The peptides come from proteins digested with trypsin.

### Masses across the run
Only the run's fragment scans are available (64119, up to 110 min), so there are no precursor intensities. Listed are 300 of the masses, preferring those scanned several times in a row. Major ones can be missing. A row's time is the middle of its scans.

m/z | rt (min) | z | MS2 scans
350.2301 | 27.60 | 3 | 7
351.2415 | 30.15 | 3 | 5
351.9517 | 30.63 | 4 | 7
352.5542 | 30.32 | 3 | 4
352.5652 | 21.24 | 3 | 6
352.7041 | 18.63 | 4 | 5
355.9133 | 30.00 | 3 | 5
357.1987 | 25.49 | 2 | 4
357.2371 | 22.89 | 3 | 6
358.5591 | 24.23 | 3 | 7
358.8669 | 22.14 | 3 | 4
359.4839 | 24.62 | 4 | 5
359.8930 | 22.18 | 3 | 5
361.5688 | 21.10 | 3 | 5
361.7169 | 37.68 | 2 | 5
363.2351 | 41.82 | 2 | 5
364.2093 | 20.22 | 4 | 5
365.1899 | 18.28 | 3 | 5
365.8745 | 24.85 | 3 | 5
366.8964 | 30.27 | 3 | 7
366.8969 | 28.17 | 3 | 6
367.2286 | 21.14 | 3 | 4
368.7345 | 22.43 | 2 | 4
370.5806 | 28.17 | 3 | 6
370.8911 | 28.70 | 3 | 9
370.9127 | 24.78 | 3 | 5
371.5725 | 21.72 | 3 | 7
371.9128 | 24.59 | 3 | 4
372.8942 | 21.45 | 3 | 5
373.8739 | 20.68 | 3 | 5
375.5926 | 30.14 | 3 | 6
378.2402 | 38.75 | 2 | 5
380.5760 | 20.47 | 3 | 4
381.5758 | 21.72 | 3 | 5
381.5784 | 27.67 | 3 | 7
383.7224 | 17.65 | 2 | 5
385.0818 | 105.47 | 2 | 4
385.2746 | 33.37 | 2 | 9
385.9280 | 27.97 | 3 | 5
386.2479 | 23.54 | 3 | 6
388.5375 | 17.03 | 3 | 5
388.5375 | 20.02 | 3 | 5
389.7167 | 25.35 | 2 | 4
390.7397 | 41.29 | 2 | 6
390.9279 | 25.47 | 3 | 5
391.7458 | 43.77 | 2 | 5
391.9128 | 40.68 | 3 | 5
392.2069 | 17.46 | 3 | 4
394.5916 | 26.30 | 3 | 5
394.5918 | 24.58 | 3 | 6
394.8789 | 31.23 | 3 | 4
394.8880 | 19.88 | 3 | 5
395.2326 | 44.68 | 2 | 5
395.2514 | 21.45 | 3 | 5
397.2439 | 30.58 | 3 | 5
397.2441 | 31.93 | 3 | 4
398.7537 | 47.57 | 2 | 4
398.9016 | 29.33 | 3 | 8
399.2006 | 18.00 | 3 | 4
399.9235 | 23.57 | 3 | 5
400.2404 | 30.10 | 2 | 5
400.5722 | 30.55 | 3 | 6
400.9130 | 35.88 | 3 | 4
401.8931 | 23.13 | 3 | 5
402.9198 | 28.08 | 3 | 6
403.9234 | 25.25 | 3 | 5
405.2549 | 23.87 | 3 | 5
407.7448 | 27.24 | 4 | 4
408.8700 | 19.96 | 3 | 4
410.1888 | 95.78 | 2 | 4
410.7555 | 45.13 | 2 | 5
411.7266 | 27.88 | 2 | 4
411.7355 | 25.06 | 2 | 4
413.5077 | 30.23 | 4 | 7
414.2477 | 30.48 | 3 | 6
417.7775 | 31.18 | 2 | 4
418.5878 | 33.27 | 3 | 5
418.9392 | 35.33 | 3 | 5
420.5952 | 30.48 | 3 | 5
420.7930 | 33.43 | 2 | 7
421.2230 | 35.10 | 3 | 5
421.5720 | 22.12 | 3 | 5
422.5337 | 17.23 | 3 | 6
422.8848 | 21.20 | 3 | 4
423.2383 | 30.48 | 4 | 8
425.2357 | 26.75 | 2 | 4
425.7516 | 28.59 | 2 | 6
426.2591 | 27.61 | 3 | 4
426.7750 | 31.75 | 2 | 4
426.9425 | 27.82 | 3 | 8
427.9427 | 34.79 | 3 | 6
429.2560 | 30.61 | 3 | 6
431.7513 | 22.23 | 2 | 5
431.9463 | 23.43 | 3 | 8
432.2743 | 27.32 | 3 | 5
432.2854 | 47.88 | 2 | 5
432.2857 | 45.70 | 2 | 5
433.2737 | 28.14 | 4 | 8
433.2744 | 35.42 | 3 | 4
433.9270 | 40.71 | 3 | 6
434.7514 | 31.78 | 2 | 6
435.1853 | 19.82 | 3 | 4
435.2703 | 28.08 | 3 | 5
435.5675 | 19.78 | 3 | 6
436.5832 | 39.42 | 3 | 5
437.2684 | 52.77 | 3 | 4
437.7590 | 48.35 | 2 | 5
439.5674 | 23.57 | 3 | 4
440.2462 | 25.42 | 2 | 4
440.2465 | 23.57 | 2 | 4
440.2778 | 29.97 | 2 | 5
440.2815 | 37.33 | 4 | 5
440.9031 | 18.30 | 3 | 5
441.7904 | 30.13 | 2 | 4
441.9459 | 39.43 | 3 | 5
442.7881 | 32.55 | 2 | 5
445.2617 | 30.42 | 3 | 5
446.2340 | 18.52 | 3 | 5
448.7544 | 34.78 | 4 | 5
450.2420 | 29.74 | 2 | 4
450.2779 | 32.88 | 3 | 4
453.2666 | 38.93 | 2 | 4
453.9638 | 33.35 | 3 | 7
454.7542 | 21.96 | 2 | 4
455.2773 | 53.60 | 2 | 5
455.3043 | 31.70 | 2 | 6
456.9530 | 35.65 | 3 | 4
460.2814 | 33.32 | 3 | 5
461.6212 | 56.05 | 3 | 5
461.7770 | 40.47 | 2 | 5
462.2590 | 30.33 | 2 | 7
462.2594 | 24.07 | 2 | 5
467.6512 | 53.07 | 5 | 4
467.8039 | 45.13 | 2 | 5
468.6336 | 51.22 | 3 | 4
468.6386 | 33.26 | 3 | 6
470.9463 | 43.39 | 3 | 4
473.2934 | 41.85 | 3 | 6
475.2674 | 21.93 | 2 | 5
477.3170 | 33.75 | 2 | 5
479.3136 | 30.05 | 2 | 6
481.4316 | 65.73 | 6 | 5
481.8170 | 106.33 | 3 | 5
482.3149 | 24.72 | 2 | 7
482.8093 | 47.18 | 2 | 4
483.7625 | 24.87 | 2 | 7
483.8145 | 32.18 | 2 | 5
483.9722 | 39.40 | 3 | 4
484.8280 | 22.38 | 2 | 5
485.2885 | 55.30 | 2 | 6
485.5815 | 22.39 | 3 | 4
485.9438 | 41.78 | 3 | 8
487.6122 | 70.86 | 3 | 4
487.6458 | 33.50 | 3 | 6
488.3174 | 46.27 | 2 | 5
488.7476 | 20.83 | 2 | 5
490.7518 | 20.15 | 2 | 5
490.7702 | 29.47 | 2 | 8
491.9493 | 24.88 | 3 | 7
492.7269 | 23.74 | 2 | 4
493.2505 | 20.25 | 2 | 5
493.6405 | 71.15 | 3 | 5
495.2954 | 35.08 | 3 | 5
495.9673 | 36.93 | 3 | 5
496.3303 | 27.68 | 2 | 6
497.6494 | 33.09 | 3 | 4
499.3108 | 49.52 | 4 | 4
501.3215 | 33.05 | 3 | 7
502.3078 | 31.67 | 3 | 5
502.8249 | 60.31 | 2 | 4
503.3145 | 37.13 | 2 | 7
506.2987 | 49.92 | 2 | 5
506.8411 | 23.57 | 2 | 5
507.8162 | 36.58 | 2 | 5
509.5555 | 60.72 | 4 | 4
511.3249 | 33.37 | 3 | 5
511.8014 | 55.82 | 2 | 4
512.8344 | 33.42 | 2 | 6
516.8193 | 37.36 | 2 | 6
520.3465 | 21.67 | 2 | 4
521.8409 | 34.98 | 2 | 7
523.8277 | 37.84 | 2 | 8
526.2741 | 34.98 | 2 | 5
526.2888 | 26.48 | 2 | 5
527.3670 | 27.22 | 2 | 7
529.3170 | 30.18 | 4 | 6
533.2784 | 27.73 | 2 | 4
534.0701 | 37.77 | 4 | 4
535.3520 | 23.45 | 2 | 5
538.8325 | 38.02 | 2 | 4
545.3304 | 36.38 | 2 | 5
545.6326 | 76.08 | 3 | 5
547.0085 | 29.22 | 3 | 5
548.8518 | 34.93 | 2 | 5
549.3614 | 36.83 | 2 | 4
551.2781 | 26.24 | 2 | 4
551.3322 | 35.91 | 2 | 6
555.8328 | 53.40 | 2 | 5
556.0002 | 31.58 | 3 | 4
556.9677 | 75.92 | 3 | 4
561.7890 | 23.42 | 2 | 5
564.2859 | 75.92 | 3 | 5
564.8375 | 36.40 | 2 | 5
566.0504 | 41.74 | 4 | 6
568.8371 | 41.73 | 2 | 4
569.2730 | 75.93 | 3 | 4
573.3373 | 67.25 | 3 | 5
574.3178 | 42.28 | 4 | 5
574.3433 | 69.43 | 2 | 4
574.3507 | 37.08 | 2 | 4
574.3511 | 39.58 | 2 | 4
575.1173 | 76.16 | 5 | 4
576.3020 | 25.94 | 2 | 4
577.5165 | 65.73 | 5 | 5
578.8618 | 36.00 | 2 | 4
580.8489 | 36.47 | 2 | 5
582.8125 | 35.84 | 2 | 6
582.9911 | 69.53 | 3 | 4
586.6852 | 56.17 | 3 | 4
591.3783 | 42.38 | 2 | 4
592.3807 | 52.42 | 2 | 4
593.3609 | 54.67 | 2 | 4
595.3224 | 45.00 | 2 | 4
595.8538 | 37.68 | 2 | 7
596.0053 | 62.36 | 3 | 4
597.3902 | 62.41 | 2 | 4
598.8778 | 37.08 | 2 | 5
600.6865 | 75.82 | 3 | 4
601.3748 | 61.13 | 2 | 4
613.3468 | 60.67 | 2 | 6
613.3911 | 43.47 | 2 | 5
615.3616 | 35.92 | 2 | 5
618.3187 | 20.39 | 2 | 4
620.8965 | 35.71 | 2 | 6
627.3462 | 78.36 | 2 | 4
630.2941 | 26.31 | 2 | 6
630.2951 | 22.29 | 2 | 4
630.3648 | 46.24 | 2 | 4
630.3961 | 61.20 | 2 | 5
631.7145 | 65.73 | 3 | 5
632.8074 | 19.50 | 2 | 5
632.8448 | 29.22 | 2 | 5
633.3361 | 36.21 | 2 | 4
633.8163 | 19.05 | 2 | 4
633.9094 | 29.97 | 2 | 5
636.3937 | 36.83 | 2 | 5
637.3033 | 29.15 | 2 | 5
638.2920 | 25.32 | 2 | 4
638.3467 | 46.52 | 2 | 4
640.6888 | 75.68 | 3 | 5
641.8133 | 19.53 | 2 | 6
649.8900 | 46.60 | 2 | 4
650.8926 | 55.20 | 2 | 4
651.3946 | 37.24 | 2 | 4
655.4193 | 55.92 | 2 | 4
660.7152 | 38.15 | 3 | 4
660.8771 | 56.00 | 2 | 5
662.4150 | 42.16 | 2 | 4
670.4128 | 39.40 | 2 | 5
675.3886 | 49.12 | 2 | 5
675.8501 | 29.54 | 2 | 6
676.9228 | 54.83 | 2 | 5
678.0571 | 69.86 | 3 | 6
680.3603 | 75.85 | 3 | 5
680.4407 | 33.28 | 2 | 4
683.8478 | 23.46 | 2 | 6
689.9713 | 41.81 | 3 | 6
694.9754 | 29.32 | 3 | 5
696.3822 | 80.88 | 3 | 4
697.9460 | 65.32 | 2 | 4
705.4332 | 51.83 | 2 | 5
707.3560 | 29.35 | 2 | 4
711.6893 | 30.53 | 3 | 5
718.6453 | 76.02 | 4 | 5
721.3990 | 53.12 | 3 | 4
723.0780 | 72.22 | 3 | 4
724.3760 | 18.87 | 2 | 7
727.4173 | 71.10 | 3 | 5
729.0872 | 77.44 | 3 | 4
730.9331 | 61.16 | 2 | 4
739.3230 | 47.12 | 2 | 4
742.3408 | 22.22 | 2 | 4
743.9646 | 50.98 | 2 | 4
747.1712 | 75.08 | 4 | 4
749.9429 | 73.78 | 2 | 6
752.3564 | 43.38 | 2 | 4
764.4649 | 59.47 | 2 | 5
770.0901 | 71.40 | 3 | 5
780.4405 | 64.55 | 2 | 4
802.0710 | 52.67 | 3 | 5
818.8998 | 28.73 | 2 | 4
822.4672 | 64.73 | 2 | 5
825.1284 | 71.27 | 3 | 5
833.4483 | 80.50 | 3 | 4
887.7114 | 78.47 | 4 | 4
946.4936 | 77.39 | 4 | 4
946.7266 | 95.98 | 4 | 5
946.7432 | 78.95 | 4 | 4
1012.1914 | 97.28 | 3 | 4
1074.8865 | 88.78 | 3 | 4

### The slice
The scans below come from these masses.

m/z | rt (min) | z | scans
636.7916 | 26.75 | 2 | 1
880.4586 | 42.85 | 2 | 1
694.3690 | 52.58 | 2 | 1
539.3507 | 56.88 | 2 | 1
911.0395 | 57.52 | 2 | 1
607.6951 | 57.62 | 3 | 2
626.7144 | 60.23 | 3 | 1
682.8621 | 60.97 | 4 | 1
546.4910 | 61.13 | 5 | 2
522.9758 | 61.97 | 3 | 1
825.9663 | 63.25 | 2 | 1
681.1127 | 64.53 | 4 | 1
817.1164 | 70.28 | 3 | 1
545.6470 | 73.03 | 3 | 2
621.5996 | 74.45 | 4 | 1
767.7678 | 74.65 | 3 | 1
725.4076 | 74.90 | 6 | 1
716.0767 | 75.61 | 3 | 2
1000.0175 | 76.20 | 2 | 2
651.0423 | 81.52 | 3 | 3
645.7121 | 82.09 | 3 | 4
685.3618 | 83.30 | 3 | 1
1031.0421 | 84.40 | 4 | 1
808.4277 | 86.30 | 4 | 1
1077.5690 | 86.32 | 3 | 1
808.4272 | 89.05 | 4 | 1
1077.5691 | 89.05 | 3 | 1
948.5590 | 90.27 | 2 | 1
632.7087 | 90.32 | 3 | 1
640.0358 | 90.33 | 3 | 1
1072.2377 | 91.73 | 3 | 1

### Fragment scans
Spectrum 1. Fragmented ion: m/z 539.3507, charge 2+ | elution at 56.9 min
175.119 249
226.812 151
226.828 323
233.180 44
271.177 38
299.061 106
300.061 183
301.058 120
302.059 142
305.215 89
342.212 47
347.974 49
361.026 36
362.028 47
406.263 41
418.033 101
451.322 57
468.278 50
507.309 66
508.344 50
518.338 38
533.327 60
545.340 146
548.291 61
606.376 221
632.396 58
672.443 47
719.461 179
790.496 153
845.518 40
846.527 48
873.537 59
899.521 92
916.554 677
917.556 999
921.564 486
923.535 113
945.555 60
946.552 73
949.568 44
Peak assignments: 175.119 is y1, 672.443 is y6, 406.263 is b1, 507.309 is b2, 606.376 is b3, 719.461 is b4, 790.496 is b5, 271.177 is y2-17, 342.212 is y3-17, 305.215 is intact tag
Proposed sequence: (+304.21)-TTVIALR [98%]

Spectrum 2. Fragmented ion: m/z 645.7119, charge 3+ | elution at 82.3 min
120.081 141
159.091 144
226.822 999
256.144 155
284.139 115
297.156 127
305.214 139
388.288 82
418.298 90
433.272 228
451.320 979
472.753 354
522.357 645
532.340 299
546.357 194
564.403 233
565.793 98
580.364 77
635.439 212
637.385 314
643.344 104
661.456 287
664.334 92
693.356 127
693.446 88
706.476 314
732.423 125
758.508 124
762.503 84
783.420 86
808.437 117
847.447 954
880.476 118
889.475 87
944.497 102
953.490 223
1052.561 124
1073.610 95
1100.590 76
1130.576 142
Peak assignments: 451.320 is y1, 522.357 is y2, 635.439 is y3, 706.476 is y4, 433.272 is b1, 546.357 is b2, 732.423 is b4, 847.447 is b5, 944.497 is b6, 1130.576 is b7, 256.144 is int. PW-28, 284.139 is int. PW, 159.091 is Imm-W, 305.214 is intact tag
Proposed sequence: (+304.21)-QLGEDPWVAIAK(+304.21) [99%]

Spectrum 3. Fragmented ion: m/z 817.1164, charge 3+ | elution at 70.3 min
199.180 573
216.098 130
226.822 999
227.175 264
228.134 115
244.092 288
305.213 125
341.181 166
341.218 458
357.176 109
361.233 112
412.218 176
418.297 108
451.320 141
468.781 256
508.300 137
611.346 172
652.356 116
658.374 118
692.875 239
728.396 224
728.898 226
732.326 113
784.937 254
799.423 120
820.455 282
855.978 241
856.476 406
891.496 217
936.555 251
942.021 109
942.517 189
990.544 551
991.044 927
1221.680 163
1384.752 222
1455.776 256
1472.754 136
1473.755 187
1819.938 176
Peak assignments: 936.555 is y6, 468.781 is y6^2, 1221.680 is y9, 611.346 is y9^2, 1384.752 is y10, 692.875 is y10^2, 1455.776 is y11, 728.396 is y11^2, 784.937 is y12^2, 820.455 is y13^2, 855.978 is y14^2, 891.496 is y15^2, 942.021 is y16^2, 990.544 is y17^2, 227.175 is b2, 341.218 is b3, 199.180 is a2, 216.098 is int. GTG, 228.134 is int. IN, 244.092 is int. NE, 341.181 is int. PTAA, 357.176 is int. INE, 412.218 is int. PTAAA, 305.213 is intact tag, 728.898 is y11^2 iso1, 856.476 is y14^2 iso1, 942.517 is y16^2 iso1, 991.044 is y17^2 iso1
Proposed sequence: IINEPTAAALAYGLDK(+304.21)GTGNR [99%]

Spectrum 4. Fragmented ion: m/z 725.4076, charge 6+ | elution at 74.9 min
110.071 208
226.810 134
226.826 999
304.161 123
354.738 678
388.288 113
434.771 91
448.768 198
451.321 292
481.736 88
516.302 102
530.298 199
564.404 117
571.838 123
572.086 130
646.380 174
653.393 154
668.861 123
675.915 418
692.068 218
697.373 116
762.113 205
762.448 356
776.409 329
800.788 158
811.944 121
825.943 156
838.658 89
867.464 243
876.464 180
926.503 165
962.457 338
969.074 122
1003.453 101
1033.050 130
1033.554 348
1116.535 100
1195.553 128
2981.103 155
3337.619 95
Peak assignments: 451.321 is y1, 354.738 is y3^2, 668.861 is b9^2, 697.373 is b10^2, 776.409 is b12^2, 825.943 is b13^2, 876.464 is b14^2, 1033.050 is b17^2, 867.464 is b14-18^2, 110.071 is Imm-H
Proposed sequence: (+304.21)-LGERDNISFGTGVTVVDPLHGDIVK(+304.21)PAQDTRK(+304.21) [90%]

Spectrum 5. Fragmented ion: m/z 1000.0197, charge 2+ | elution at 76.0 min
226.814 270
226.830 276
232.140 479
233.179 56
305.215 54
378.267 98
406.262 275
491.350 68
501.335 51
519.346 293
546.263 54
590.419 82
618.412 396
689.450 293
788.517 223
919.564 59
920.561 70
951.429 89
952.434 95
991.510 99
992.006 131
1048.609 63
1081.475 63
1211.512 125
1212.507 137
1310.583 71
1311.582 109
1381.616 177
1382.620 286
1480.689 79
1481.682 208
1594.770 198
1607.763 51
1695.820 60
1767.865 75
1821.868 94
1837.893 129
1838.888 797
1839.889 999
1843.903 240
Peak assignments: 232.140 is y2, 546.263 is y5, 951.429 is y8, 1211.512 is y10, 1310.583 is y11, 1381.616 is y12, 1480.689 is y13, 406.262 is b1, 519.346 is b2, 618.412 is b3, 689.450 is b4, 788.517 is b5, 919.564 is b6, 1048.609 is b7, 501.335 is b2-18, 378.267 is a1, 491.350 is a2, 590.419 is a3, 991.510 is precursor-17^2, 305.215 is intact tag, 952.434 is y8 iso1, 992.006 is precursor-17^2 iso1, 1212.507 is y10 iso1, 1311.582 is y11 iso1, 1382.620 is y12 iso1
Proposed sequence: (+304.21)-TLVAVMENYQQADGR [99%]

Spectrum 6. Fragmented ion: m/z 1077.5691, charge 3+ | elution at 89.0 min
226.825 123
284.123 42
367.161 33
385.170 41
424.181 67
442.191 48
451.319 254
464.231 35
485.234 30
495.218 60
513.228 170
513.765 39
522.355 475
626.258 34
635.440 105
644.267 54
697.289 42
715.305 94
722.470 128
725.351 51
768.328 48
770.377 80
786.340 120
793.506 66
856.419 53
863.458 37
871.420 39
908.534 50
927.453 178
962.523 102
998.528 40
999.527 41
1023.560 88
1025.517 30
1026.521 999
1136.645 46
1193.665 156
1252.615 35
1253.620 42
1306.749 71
Peak assignments: 451.319 is y1, 522.355 is y2, 635.440 is y3, 722.470 is y4, 793.506 is y5, 908.534 is y6, 1023.560 is y7, 1136.645 is y8, 1193.665 is y9, 1306.749 is y10, 856.419 is b4, 927.453 is b5, 1026.521 is b6, 1252.615 is b8, 863.458 is b5-64, 962.523 is b6-64, 998.528 is a6, 284.123 is int. PEG, 385.170 is int. PEGT, 442.191 is int. PEGTG, 513.228 is int. PEGTGA, 999.527 is a6 iso1, 1253.620 is b8 iso1
Proposed sequence: (+304.21)-FM(+15.99)QEAVPEGTGAMAAIIGLDDASIAK(+304.21) [99%]

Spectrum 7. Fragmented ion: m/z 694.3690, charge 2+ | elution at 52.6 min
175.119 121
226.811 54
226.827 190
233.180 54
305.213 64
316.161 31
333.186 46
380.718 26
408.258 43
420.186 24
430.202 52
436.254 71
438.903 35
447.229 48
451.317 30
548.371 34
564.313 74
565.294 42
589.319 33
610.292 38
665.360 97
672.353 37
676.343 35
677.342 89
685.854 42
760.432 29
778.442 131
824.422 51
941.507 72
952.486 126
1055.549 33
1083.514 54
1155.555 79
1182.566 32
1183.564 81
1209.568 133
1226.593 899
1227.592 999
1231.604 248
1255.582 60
Peak assignments: 175.119 is y1, 333.186 is y3, 447.229 is y4, 610.292 is y5, 824.422 is y7, 952.486 is y8, 436.254 is b1, 564.313 is b2, 665.360 is b3, 778.442 is b4, 941.507 is b5, 1055.549 is b6, 316.161 is y3-17, 430.202 is y4-17, 760.432 is b4-18, 408.258 is a1, 685.854 is precursor-17^2, 305.213 is intact tag
Proposed sequence: (+304.21)-MQTLYNTGR [99%]

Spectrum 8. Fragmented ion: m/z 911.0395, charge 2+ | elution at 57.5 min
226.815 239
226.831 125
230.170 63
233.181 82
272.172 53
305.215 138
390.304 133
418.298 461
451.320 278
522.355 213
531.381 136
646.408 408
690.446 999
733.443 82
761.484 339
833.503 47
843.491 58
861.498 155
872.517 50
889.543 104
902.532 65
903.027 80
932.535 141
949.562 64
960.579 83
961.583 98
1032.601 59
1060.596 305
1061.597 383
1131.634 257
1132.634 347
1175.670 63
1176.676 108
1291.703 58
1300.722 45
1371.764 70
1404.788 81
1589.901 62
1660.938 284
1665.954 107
Peak assignments: 451.320 is y1, 522.355 is y2, 690.446 is y4, 761.484 is y5, 889.543 is y6, 960.579 is y7, 1175.670 is y9, 418.298 is b1, 531.381 is b2, 646.408 is b3, 733.443 is b4, 861.498 is b5, 932.535 is b6, 1060.596 is b7, 1131.634 is b8, 872.517 is y6-17, 843.491 is b5-18, 390.304 is a1, 833.503 is a5, 1032.601 is a7, 902.532 is precursor-17^2, 305.215 is intact tag, 903.027 is precursor-17^2 iso1, 961.583 is y7 iso1, 1061.597 is b7 iso1, 1132.634 is b8 iso1
Proposed sequence: (+304.21)-ILDSQAQAPAAK(+304.21) [99%]

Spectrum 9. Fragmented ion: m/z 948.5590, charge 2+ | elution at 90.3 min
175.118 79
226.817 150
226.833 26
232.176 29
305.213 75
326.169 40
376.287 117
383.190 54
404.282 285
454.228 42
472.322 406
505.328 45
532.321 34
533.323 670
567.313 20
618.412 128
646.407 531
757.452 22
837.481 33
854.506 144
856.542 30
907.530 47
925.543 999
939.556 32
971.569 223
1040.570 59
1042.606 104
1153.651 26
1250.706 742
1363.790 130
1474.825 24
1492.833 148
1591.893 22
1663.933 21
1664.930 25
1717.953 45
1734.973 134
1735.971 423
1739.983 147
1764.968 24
Peak assignments: 175.118 is y1, 472.322 is y4, 757.452 is y7, 854.506 is y8, 925.543 is y9, 1040.570 is y10, 1153.651 is y11, 1250.706 is y12, 1363.790 is y13, 1492.833 is y14, 404.282 is b1, 533.323 is b2, 646.407 is b3, 856.542 is b5, 971.569 is b6, 1042.606 is b7, 837.481 is y8-17, 907.530 is y9-18, 1474.825 is y14-18, 376.287 is a1, 505.328 is a2, 618.412 is a3, 939.556 is precursor-18^2, 326.169 is int. PID, 383.190 is int. PGID, 454.228 is int. PGIDA, 567.313 is int. PGIDAL, 305.213 is intact tag
Proposed sequence: (+304.21)-VEIPIDAPGIDALLR [99%]

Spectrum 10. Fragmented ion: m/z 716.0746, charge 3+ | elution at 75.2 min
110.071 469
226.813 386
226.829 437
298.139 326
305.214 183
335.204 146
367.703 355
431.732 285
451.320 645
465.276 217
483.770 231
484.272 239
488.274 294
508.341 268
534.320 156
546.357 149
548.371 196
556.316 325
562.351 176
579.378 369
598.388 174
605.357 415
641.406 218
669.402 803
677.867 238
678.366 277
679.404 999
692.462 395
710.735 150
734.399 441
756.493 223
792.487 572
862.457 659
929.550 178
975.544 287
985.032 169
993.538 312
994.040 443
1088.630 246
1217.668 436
Peak assignments: 451.320 is y1, 508.341 is y2, 679.404 is y4, 792.487 is y5, 929.550 is y6, 465.276 is y6^2, 534.320 is b3, 605.357 is b4, 734.399 is b5, 862.457 is b6, 975.544 is b7, 1088.630 is b8, 1217.668 is b9, 677.867 is b10^2, 484.272 is int. EQLL, 110.071 is Imm-H, 305.214 is intact tag, 678.366 is b10^2 iso1
Proposed sequence: (+304.21)-GATAEQLLEHLGNGK(+304.21) [99%]

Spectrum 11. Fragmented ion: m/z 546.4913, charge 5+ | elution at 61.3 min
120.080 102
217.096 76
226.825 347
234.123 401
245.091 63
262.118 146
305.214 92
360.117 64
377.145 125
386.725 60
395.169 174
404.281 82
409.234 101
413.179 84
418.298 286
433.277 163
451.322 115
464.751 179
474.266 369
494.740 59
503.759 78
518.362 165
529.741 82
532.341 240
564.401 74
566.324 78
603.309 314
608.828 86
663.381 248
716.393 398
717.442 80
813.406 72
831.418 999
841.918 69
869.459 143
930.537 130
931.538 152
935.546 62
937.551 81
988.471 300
Peak assignments: 869.459 is y9, 503.759 is y10^2, 608.828 is y12^2, 841.918 is y16^2, 404.281 is b1, 532.341 is b2, 663.381 is b3, 234.123 is y4-17^2, 305.214 is intact tag
Proposed sequence: (+304.21)-VQMLAQAAEEHPLHGGTGIAHTR [90%]

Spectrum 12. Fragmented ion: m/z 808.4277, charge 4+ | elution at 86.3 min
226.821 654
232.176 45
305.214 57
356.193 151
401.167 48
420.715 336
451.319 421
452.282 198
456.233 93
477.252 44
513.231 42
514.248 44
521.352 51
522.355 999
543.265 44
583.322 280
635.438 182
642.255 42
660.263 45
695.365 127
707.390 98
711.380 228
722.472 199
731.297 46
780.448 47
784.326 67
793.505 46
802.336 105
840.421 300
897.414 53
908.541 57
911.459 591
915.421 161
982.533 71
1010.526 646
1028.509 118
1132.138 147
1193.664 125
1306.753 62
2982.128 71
Same neutral mass as scan 6, at another charge, but 3 min earlier. A modification may sit on another residue here, which would move the fragments between the two sites. The peaks in common include scan 6's y1, y2, y3, y4, y5, y6, y9 and y10.
Peak assignments: 451.319 is y1, 522.355 is y2, 635.438 is y3, 722.472 is y4, 793.505 is y5, 908.541 is y6, 1193.664 is y9, 1306.753 is y10, 452.282 is b1, 583.322 is b2, 711.380 is b3, 840.421 is b4, 911.459 is b5, 1010.526 is b6, 982.533 is a6, 401.167 is int. GLDD, 513.231 is int. PEGTGA, 305.214 is intact tag
Proposed sequence: (+304.21)-FMQEAVPEGTGAM(+15.99)AAIIGLDDASIAK(+304.21) [99%]

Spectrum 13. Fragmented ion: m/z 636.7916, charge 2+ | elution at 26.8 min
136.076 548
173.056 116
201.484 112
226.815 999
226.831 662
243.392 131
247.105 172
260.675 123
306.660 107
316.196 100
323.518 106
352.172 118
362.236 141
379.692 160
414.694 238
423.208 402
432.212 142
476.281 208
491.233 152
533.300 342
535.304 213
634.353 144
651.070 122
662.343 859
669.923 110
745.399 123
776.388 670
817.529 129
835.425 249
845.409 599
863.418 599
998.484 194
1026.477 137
Peak assignments: 247.105 is y3, 362.236 is b1, 476.281 is b2, 533.300 is b3, 662.343 is b4, 776.388 is b5, 863.418 is b6, 1026.477 is b7, 173.056 is y2-17, 845.409 is b6-18, 835.425 is a6, 998.484 is a7, 136.076 is Imm-Y
Proposed sequence: (+304.21)-GNGENSYGGN [99%]

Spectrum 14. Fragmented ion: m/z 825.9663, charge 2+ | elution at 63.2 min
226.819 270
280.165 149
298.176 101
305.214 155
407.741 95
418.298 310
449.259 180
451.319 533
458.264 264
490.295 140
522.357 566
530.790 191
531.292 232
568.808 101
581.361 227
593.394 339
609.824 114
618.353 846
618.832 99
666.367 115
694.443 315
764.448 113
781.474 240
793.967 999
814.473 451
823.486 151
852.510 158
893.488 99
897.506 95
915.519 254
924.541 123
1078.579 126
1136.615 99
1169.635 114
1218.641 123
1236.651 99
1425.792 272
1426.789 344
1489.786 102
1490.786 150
Peak assignments: 451.319 is y1, 418.298 is b1, 581.361 is b2, 694.443 is b3, 823.486 is b4, 924.541 is b5, 764.448 is y4-64, 893.488 is y5-64, 1169.635 is y7-64, 1136.615 is b7-64, 793.967 is precursor-64^2, 305.214 is intact tag
Proposed sequence: (+304.21)-LYIETM(+15.99)EK(+304.21) [99%]

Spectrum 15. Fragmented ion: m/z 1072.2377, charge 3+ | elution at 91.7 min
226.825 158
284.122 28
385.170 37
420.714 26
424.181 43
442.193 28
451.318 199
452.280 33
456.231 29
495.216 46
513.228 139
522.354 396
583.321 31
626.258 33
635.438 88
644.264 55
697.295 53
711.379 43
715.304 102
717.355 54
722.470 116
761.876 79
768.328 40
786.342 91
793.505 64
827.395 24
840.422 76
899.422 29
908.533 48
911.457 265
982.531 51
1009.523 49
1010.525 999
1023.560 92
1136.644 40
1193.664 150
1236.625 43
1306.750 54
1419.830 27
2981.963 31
Compared with scan 12, the neutral mass is about 15.99 Da lighter. The peaks in common include scan 12's y1, y2, y3, y4, y5, y6, y9 and y10.
Peak assignments: 451.318 is y1, 522.354 is y2, 635.438 is y3, 722.470 is y4, 793.505 is y5, 908.533 is y6, 1023.560 is y7, 1136.644 is y8, 1193.664 is y9, 1306.750 is y10, 1419.830 is y11, 452.280 is b1, 583.321 is b2, 711.379 is b3, 840.422 is b4, 911.457 is b5, 1010.525 is b6, 1236.625 is b8, 982.531 is a6, 284.122 is int. PEG, 385.170 is int. PEGT, 442.193 is int. PEGTG, 513.228 is int. PEGTGA
Proposed sequence: (+304.21)-FMQEAVPEGTGAMAAIIGLDDASIAK(+304.21) [99%]

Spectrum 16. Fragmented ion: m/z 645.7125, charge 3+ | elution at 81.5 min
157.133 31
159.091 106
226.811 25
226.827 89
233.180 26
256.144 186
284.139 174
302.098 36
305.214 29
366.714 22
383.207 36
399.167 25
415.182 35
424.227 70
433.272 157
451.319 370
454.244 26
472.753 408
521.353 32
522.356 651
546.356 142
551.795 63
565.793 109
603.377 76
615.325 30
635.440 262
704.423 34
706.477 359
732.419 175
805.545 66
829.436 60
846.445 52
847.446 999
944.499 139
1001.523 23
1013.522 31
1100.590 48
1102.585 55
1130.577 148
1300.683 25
Same precursor as scan 2. The peaks in common include scan 2's b4, b5, b6, b7, y1, y2, y3 and y4.
Peak assignments: 451.319 is y1, 522.356 is y2, 635.440 is y3, 706.477 is y4, 805.545 is y5, 433.272 is b1, 546.356 is b2, 603.377 is b3, 732.419 is b4, 847.446 is b5, 944.499 is b6, 1130.577 is b7, 1300.683 is b9, 829.436 is b5-18, 704.423 is a4, 1102.585 is a7, 256.144 is int. PW-28, 284.139 is int. PW, 302.098 is int. GED, 383.207 is int. PWV, 399.167 is int. DPW, 415.182 is int. LGED, 454.244 is int. PWVA, 159.091 is Imm-W, 305.214 is intact tag
Proposed sequence: (+304.21)-QLGEDPWVAIAK(+304.21) [99%]

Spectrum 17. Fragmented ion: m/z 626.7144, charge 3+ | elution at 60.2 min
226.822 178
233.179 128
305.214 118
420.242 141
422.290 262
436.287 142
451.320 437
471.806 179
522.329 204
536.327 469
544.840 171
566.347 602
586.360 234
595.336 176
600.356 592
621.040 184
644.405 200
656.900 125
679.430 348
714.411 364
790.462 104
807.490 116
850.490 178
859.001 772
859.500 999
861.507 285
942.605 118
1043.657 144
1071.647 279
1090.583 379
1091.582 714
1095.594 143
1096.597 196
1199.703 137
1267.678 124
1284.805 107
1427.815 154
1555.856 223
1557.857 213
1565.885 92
Peak assignments: 451.320 is y1, 566.347 is y2, 679.430 is y3, 807.490 is y4, 436.287 is b5^2, 942.605 is b6, 471.806 is b6^2, 1071.647 is b7, 536.327 is b7^2, 1199.703 is b8, 600.356 is b8^2, 656.900 is b9^2, 1427.815 is b10, 714.411 is b10^2, 790.462 is y4-17, 644.405 is b3-17, 1043.657 is a7, 621.040 is precursor-17^3, 305.214 is intact tag
Proposed sequence: (+304.21)-RLSPIAEQLDK(+304.21) [99%]

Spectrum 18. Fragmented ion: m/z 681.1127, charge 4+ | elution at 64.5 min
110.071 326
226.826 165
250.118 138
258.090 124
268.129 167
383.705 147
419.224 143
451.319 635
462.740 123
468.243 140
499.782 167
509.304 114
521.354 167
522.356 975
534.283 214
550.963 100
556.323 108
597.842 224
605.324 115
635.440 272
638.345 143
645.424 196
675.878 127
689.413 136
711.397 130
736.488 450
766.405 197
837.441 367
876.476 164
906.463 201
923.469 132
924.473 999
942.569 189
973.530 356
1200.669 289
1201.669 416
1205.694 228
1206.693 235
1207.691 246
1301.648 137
Peak assignments: 605.324 is y5, 876.476 is y8, 973.530 is y9, 1301.648 is y12, 645.424 is b3, 499.782 is b6^2, 556.323 is b7^2, 597.842 is b8-18^2, 110.071 is Imm-H
Proposed sequence: (+304.21)-LLNHSELTHAPC(+57.02)APGTLETLSR [90%]
Likely also present: (+304.21)-GFEQASPSTVTLAK(+304.21), charge 3, m/z 682.06; its peaks: 451.319 is y1, 509.304 is b2, 522.356 is y2, 635.440 is y3, 638.345 is b3, 736.488 is y4, 766.405 is b4, 837.441 is b5, 924.473 is b6

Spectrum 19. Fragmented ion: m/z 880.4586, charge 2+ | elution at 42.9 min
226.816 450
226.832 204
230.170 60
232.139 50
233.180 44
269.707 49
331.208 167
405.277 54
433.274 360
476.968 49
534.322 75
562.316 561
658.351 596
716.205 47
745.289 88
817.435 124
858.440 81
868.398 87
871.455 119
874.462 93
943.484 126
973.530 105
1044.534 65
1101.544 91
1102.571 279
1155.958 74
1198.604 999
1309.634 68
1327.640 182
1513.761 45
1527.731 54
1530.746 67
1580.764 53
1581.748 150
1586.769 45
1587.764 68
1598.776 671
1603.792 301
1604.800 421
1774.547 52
Peak assignments: 232.139 is y2, 331.208 is y3, 658.351 is y6, 943.484 is y9, 1044.534 is y10, 1101.544 is y11, 1198.604 is y12, 1327.640 is y13, 433.274 is b1, 562.316 is b2, 817.435 is b5, 874.462 is b6, 973.530 is b7, 1102.571 is b8, 1309.634 is y13-18, 405.277 is a1, 534.322 is a2, 871.455 is precursor-18^2
Proposed sequence: (+304.21)-QEPGTGVEPTEVGR [99%]

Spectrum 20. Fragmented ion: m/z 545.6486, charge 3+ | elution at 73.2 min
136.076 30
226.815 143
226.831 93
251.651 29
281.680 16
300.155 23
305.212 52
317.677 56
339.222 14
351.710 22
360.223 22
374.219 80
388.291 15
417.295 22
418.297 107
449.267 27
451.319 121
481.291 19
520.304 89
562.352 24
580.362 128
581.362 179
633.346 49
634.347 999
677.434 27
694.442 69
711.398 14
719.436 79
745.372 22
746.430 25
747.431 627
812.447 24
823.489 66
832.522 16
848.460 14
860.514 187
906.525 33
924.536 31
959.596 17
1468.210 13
Relative to scan 14, this peptide measures about 15.99 Da lighter. Shared peaks include scan 14's b1, b2, b3, b4, b5 and y1.
Peak assignments: 451.319 is y1, 580.362 is y2, 711.398 is y3, 812.447 is y4, 418.297 is b1, 581.362 is b2, 694.442 is b3, 823.489 is b4, 924.536 is b5, 562.352 is y2-18, 281.680 is y2-18^2, 906.525 is b5-18, 136.076 is Imm-Y, 305.212 is intact tag
Proposed sequence: (+304.21)-LYIETMEK(+304.21) [99%]

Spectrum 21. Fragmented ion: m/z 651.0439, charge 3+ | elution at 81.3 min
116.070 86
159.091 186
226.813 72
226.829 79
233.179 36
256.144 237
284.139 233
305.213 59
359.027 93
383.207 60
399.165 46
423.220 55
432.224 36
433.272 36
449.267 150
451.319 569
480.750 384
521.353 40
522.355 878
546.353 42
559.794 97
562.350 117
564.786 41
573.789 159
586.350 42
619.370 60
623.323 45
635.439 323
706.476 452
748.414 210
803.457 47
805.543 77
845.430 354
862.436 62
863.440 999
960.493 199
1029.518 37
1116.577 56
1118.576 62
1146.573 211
Peak assignments: no ion series assigned
Proposed sequence: unknown

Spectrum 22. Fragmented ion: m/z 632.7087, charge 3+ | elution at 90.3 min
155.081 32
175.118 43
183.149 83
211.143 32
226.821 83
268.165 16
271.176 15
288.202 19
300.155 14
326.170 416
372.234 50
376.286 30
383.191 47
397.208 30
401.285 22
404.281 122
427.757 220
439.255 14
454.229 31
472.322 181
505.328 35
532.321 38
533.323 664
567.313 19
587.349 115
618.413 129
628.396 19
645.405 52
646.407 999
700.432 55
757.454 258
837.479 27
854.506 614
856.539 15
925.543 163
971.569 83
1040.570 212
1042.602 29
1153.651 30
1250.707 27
The same neutral mass as scan 9, in a different charge state and at about the same time. Recurring here: scan 9's y1, y4, y7, y8, y9, y10, y11 and y12.
Peak assignments: 175.118 is y1, 288.202 is y2, 401.285 is y3, 472.322 is y4, 587.349 is y5, 700.432 is y6, 757.454 is y7, 854.506 is y8, 427.757 is y8^2, 925.543 is y9, 1040.570 is y10, 1153.651 is y11, 1250.707 is y12, 404.281 is b1, 533.323 is b2, 646.407 is b3, 856.539 is b5, 971.569 is b6, 1042.602 is b7, 271.176 is y2-17, 837.479 is y8-17, 628.396 is b3-18, 376.286 is a1, 505.328 is a2, 618.413 is a3, 155.081 is int. PG, 183.149 is int. IP-28, 211.143 is int. IP, 268.165 is int. PGI, 300.155 is int. IDA, 326.170 is int. PID, 383.191 is int. PGID, 397.208 is int. PIDA, 439.255 is int. IPID, 454.229 is int. PGIDA, 567.313 is int. PGIDAL
Proposed sequence: (+304.21)-VEIPIDAPGIDALLR [99%]

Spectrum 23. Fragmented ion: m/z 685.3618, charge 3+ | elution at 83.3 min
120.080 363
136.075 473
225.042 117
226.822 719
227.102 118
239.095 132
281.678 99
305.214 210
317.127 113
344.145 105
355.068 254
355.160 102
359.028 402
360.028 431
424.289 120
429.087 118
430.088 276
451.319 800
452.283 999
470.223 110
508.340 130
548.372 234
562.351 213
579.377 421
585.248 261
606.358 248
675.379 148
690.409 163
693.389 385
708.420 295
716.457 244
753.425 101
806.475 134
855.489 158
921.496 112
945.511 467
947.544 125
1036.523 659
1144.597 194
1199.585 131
Peak assignments: 451.319 is y1, 579.377 is y2, 708.420 is y3, 855.489 is y4, 452.283 is b1, 606.358 is b3, 693.389 is b4, 806.475 is b5, 921.496 is b6, 1036.523 is b7, 1199.585 is b8, 562.351 is y2-17, 281.678 is y2-17^2, 690.409 is y3-18, 675.379 is b4-18, 424.289 is a1, 344.145 is int. LDD, 470.223 is int. PGSLD, 585.248 is int. PGSLDD, 120.080 is Imm-F, 136.075 is Imm-Y, 305.214 is intact tag
Proposed sequence: (+304.21)-FPGSLDDYFEQK(+304.21) [99%]

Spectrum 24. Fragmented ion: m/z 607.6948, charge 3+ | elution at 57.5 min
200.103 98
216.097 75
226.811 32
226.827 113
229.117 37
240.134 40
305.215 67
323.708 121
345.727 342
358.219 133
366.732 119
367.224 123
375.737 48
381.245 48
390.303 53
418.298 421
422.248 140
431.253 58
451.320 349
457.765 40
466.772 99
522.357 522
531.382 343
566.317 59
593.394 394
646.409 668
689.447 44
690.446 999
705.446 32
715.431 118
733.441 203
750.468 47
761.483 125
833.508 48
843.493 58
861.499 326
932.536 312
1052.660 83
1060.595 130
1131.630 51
Same neutral mass as scan 8, in a different charge state and at about the same time. Shared peaks include that scan's b5, b6, b7, b8, y1, y2, y4 and y5.
Peak assignments: 451.320 is y1, 522.357 is y2, 593.394 is y3, 690.446 is y4, 345.727 is y4^2, 761.483 is y5, 381.245 is y5^2, 418.298 is b1, 531.382 is b2, 646.409 is b3, 733.441 is b4, 861.499 is b5, 932.536 is b6, 1060.595 is b7, 1131.630 is b8, 715.431 is b4-18, 843.493 is b5-18, 390.303 is a1, 705.446 is a4, 833.508 is a5, 200.103 is int. QA, 216.097 is int. SQ, 229.117 is int. LD, 240.134 is int. APA, 305.215 is intact tag
Proposed sequence: (+304.21)-ILDSQAQAPAAK(+304.21) [99%]

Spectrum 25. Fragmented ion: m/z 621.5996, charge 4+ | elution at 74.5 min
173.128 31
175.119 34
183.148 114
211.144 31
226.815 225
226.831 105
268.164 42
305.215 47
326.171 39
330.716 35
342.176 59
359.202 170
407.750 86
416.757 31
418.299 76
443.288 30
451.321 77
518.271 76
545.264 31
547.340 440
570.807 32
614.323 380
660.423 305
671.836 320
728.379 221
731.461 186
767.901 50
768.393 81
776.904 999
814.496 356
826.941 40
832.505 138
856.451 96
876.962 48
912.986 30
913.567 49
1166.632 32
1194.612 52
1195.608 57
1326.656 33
Peak assignments: 175.119 is y1, 359.202 is y3, 545.264 is y5, 856.451 is y8, 570.807 is y11^2, 614.323 is y12^2, 671.836 is y13^2, 728.379 is y14^2, 776.904 is y15^2, 518.271 is y15^3, 876.962 is y17^2, 418.299 is b1, 547.340 is b2, 660.423 is b3, 731.461 is b4, 832.505 is b5, 342.176 is y3-17, 767.901 is y15-18^2, 768.393 is y15-17^2, 814.496 is b5-18, 913.567 is b6-18, 183.148 is int. PL-28, 211.144 is int. PL, 326.171 is int. PLD, 305.215 is intact tag
Proposed sequence: (+304.21)-LEIATVPLDSGARPTLGEPSR [99%]

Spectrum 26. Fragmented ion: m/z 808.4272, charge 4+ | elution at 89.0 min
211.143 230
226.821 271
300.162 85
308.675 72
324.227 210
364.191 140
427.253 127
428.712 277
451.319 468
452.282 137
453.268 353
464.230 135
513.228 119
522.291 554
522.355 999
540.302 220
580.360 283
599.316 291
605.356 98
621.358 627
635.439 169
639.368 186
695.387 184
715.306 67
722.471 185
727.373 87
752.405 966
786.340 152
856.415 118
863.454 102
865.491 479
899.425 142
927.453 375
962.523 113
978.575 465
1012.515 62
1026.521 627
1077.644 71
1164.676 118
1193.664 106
Same precursor as scan 12, but 3 min later. A modification may sit on another residue here, which would move the fragments between the two sites. The peaks in common include that scan's b1, y1, y2, y3, y4 and y9.
Peak assignments: 451.319 is y1, 522.355 is y2, 635.439 is y3, 722.471 is y4, 1193.664 is y9, 452.282 is b1, 599.316 is b2, 727.373 is b3, 856.415 is b4, 927.453 is b5, 1026.521 is b6, 863.454 is b5-64, 962.523 is b6-64, 513.228 is int. PEGTGA
Proposed sequence: (+304.21)-FM(+15.99)QEAVPEGTGAMAAIIGLDDASIAK(+304.21) [90%]

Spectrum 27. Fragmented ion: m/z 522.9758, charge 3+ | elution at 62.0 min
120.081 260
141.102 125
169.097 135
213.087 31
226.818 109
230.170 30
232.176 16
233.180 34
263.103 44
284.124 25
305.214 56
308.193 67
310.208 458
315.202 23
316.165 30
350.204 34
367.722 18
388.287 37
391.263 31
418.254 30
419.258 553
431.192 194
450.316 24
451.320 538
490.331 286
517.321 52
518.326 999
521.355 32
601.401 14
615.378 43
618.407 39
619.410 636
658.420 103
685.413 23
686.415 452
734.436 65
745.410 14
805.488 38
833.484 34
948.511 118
Peak assignments: 451.320 is y1, 619.410 is y3, 310.208 is y3^2, 734.436 is y4, 367.722 is y4^2, 419.258 is b1, 518.326 is b2, 615.378 is b3, 686.415 is b4, 833.484 is b5, 948.511 is b6, 601.401 is y3-18, 391.263 is a1, 490.331 is a2, 658.420 is a4, 805.488 is a5, 141.102 is int. PA-28, 169.097 is int. PA, 213.087 is int. DP, 263.103 is int. FD, 284.124 is int. DPA, 316.165 is int. PAF, 431.192 is int. PAFD, 120.081 is Imm-F, 305.214 is intact tag
Proposed sequence: (+304.21)-NVPAFDPAK(+304.21) [99%]

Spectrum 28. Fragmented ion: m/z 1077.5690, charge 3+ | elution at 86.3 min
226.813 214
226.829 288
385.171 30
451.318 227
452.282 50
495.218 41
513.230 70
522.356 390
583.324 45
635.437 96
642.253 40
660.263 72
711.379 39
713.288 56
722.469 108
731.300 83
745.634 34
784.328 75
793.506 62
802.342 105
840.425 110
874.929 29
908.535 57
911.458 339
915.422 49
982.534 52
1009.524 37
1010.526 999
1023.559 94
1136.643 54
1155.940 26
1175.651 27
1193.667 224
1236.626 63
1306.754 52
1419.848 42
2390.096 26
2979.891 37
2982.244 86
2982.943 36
Same precursor as scan 6, but 3 min earlier. A modification may sit on another residue here, which would move the fragments between the two sites. Shared peaks include that scan's y3, y4, y5, y6, y7, y8, y9 and y10.
Peak assignments: 451.318 is y1, 522.356 is y2, 635.437 is y3, 722.469 is y4, 793.506 is y5, 908.535 is y6, 1023.559 is y7, 1136.643 is y8, 1193.667 is y9, 1306.754 is y10, 452.282 is b1, 583.324 is b2, 711.379 is b3, 840.425 is b4, 911.458 is b5, 1010.526 is b6, 1236.626 is b8, 1175.651 is y9-18, 982.534 is a6, 385.171 is int. PEGT, 513.230 is int. PEGTGA
Proposed sequence: (+304.21)-FMQEAVPEGTGAM(+15.99)AAIIGLDDASIAK(+304.21) [99%]

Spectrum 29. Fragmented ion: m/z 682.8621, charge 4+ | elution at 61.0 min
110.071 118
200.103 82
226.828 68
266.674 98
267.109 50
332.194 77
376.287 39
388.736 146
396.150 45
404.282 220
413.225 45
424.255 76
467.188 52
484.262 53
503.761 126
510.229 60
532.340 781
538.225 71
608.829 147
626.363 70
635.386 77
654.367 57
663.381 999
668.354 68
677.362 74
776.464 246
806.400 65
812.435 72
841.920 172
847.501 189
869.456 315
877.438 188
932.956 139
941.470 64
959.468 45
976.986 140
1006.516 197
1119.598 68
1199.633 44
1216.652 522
The same neutral mass as scan 11, in a different charge state and at about the same time. Shared peaks include that scan's b1, b2, b3, y9, y10^2, y12^2 and y16^2.
Peak assignments: 413.225 is y3, 484.262 is y4, 654.367 is y6, 812.435 is y8, 869.456 is y9, 1006.516 is y10, 503.761 is y10^2, 1119.598 is y11, 1216.652 is y12, 608.829 is y12^2, 677.362 is y13^2, 806.400 is y15^2, 841.920 is y16^2, 877.438 is y17^2, 941.470 is y18^2, 976.986 is y19^2, 404.282 is b1, 532.340 is b2, 663.381 is b3, 776.464 is b4, 847.501 is b5, 1199.633 is y12-17, 668.354 is y13-18^2, 932.956 is y18-17^2, 376.287 is a1, 635.386 is a3, 200.103 is int. AQ, 267.109 is int. EH, 396.150 is int. EEH, 467.188 is int. AEEH, 110.071 is Imm-H
Proposed sequence: (+304.21)-VQMLAQAAEEHPLHGGTGIAHTR [99%]

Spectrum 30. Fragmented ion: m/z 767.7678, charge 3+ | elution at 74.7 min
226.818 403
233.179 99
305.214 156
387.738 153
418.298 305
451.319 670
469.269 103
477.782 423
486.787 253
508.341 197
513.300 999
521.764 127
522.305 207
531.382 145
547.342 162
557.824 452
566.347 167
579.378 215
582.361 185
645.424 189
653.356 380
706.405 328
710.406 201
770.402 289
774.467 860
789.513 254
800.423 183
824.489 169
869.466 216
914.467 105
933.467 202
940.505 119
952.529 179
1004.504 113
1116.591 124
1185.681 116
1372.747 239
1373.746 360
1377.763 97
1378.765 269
Peak assignments: 451.319 is y1, 508.341 is y2, 579.378 is y3, 789.513 is y5, 653.356 is b4, 800.423 is b5, 914.467 is b6, 305.214 is intact tag
Proposed sequence: (+304.21)-AGGYFNQQIVEPIAGK(+304.21) picked at isotope +1 [90%]

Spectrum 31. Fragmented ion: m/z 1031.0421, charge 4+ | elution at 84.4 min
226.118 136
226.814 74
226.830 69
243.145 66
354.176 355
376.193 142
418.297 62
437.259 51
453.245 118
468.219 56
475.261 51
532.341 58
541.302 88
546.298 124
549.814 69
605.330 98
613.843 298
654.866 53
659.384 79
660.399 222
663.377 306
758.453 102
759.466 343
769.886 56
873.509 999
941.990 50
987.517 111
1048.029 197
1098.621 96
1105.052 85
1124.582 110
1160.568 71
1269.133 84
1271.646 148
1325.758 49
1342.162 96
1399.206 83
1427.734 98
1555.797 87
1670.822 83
Peak assignments: 376.193 is y3, 475.261 is y4, 546.298 is y5, 659.384 is y6, 758.453 is y7, 987.517 is y9, 1124.582 is y10, 1271.646 is y11, 1427.734 is y13, 1555.797 is y14, 1670.822 is y15, 941.990 is y17^2, 1048.029 is y19^2, 1105.052 is y20^2, 1342.162 is y24^2, 418.297 is b1, 532.341 is b2, 660.399 is b3, 759.466 is b4, 873.509 is b5, 1098.621 is b7, 1325.758 is b9, 769.886 is y14-17^2, 1160.568 is y21-17^2, 226.118 is int. PQ, 354.176 is int. PQQ, 453.245 is int. PQQV, 468.219 is int. NPQQ
Proposed sequence: (+304.21)-LNQVNPQQVIFAQQNPDVIDQGVFHNDVIAVSNR [99%]

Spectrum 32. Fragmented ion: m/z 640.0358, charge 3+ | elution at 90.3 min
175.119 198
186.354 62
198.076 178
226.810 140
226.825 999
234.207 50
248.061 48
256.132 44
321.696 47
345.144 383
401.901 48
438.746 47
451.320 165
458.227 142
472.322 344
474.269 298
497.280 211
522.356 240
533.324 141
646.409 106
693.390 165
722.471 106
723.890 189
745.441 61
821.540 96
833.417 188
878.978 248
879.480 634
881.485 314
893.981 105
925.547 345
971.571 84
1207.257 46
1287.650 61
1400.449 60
Peak assignments: 175.119 is y1, 472.322 is y4, 438.746 is y8^2, 474.269 is y9^2, 693.390 is y13^2, 533.324 is b2, 646.409 is b3, 971.571 is b6
Proposed sequence: (+304.21)-VEIPIDAPGIDALLR with a sodium ion in place of a proton (+21.982 Da); the site is not settled [40%] or something unlisted [60%]

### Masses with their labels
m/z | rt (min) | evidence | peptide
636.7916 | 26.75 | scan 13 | (+304.21)-GNGENSYGGN
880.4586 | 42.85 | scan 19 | (+304.21)-QEPGTGVEPTEVGR
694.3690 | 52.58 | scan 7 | (+304.21)-MQTLYNTGR
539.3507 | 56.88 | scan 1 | (+304.21)-TTVIALR
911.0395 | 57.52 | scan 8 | (+304.21)-ILDSQAQAPAAK(+304.21)
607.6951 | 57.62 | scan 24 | (+304.21)-ILDSQAQAPAAK(+304.21)
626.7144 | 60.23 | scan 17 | (+304.21)-RLSPIAEQLDK(+304.21)
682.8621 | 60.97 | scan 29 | (+304.21)-VQMLAQAAEEHPLHGGTGIAHTR
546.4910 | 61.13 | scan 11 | (+304.21)-VQMLAQAAEEHPLHGGTGIAHTR
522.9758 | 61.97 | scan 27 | (+304.21)-NVPAFDPAK(+304.21)
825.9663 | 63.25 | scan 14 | (+304.21)-LYIETM(+15.99)EK(+304.21)
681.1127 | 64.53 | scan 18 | (+304.21)-LLNHSELTHAPC(+57.02)APGTLETLSR
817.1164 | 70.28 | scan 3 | IINEPTAAALAYGLDK(+304.21)GTGNR
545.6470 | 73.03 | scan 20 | (+304.21)-LYIETMEK(+304.21)
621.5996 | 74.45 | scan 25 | (+304.21)-LEIATVPLDSGARPTLGEPSR
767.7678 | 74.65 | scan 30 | (+304.21)-AGGYFNQQIVEPIAGK(+304.21) picked at isotope +1
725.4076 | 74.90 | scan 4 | (+304.21)-LGERDNISFGTGVTVVDPLHGDIVK(+304.21)PAQDTRK(+304.21)
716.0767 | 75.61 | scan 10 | (+304.21)-GATAEQLLEHLGNGK(+304.21)
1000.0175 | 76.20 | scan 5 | (+304.21)-TLVAVMENYQQADGR
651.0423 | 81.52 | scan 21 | unknown
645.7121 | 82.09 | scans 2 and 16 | (+304.21)-QLGEDPWVAIAK(+304.21)
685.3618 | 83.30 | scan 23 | (+304.21)-FPGSLDDYFEQK(+304.21)
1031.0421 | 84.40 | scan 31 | (+304.21)-LNQVNPQQVIFAQQNPDVIDQGVFHNDVIAVSNR
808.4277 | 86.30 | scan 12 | (+304.21)-FMQEAVPEGTGAM(+15.99)AAIIGLDDASIAK(+304.21)
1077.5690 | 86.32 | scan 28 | (+304.21)-FMQEAVPEGTGAM(+15.99)AAIIGLDDASIAK(+304.21)
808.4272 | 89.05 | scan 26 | (+304.21)-FM(+15.99)QEAVPEGTGAMAAIIGLDDASIAK(+304.21)
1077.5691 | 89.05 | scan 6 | (+304.21)-FM(+15.99)QEAVPEGTGAMAAIIGLDDASIAK(+304.21)
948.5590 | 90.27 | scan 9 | (+304.21)-VEIPIDAPGIDALLR
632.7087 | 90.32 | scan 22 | (+304.21)-VEIPIDAPGIDALLR
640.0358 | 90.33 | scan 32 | (+304.21)-VEIPIDAPGIDALLR and a sodium ion in place of a proton (+21.982 Da), position not fixed by the fragments (only a guess)
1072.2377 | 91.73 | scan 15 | (+304.21)-FMQEAVPEGTGAMAAIIGLDDASIAK(+304.21)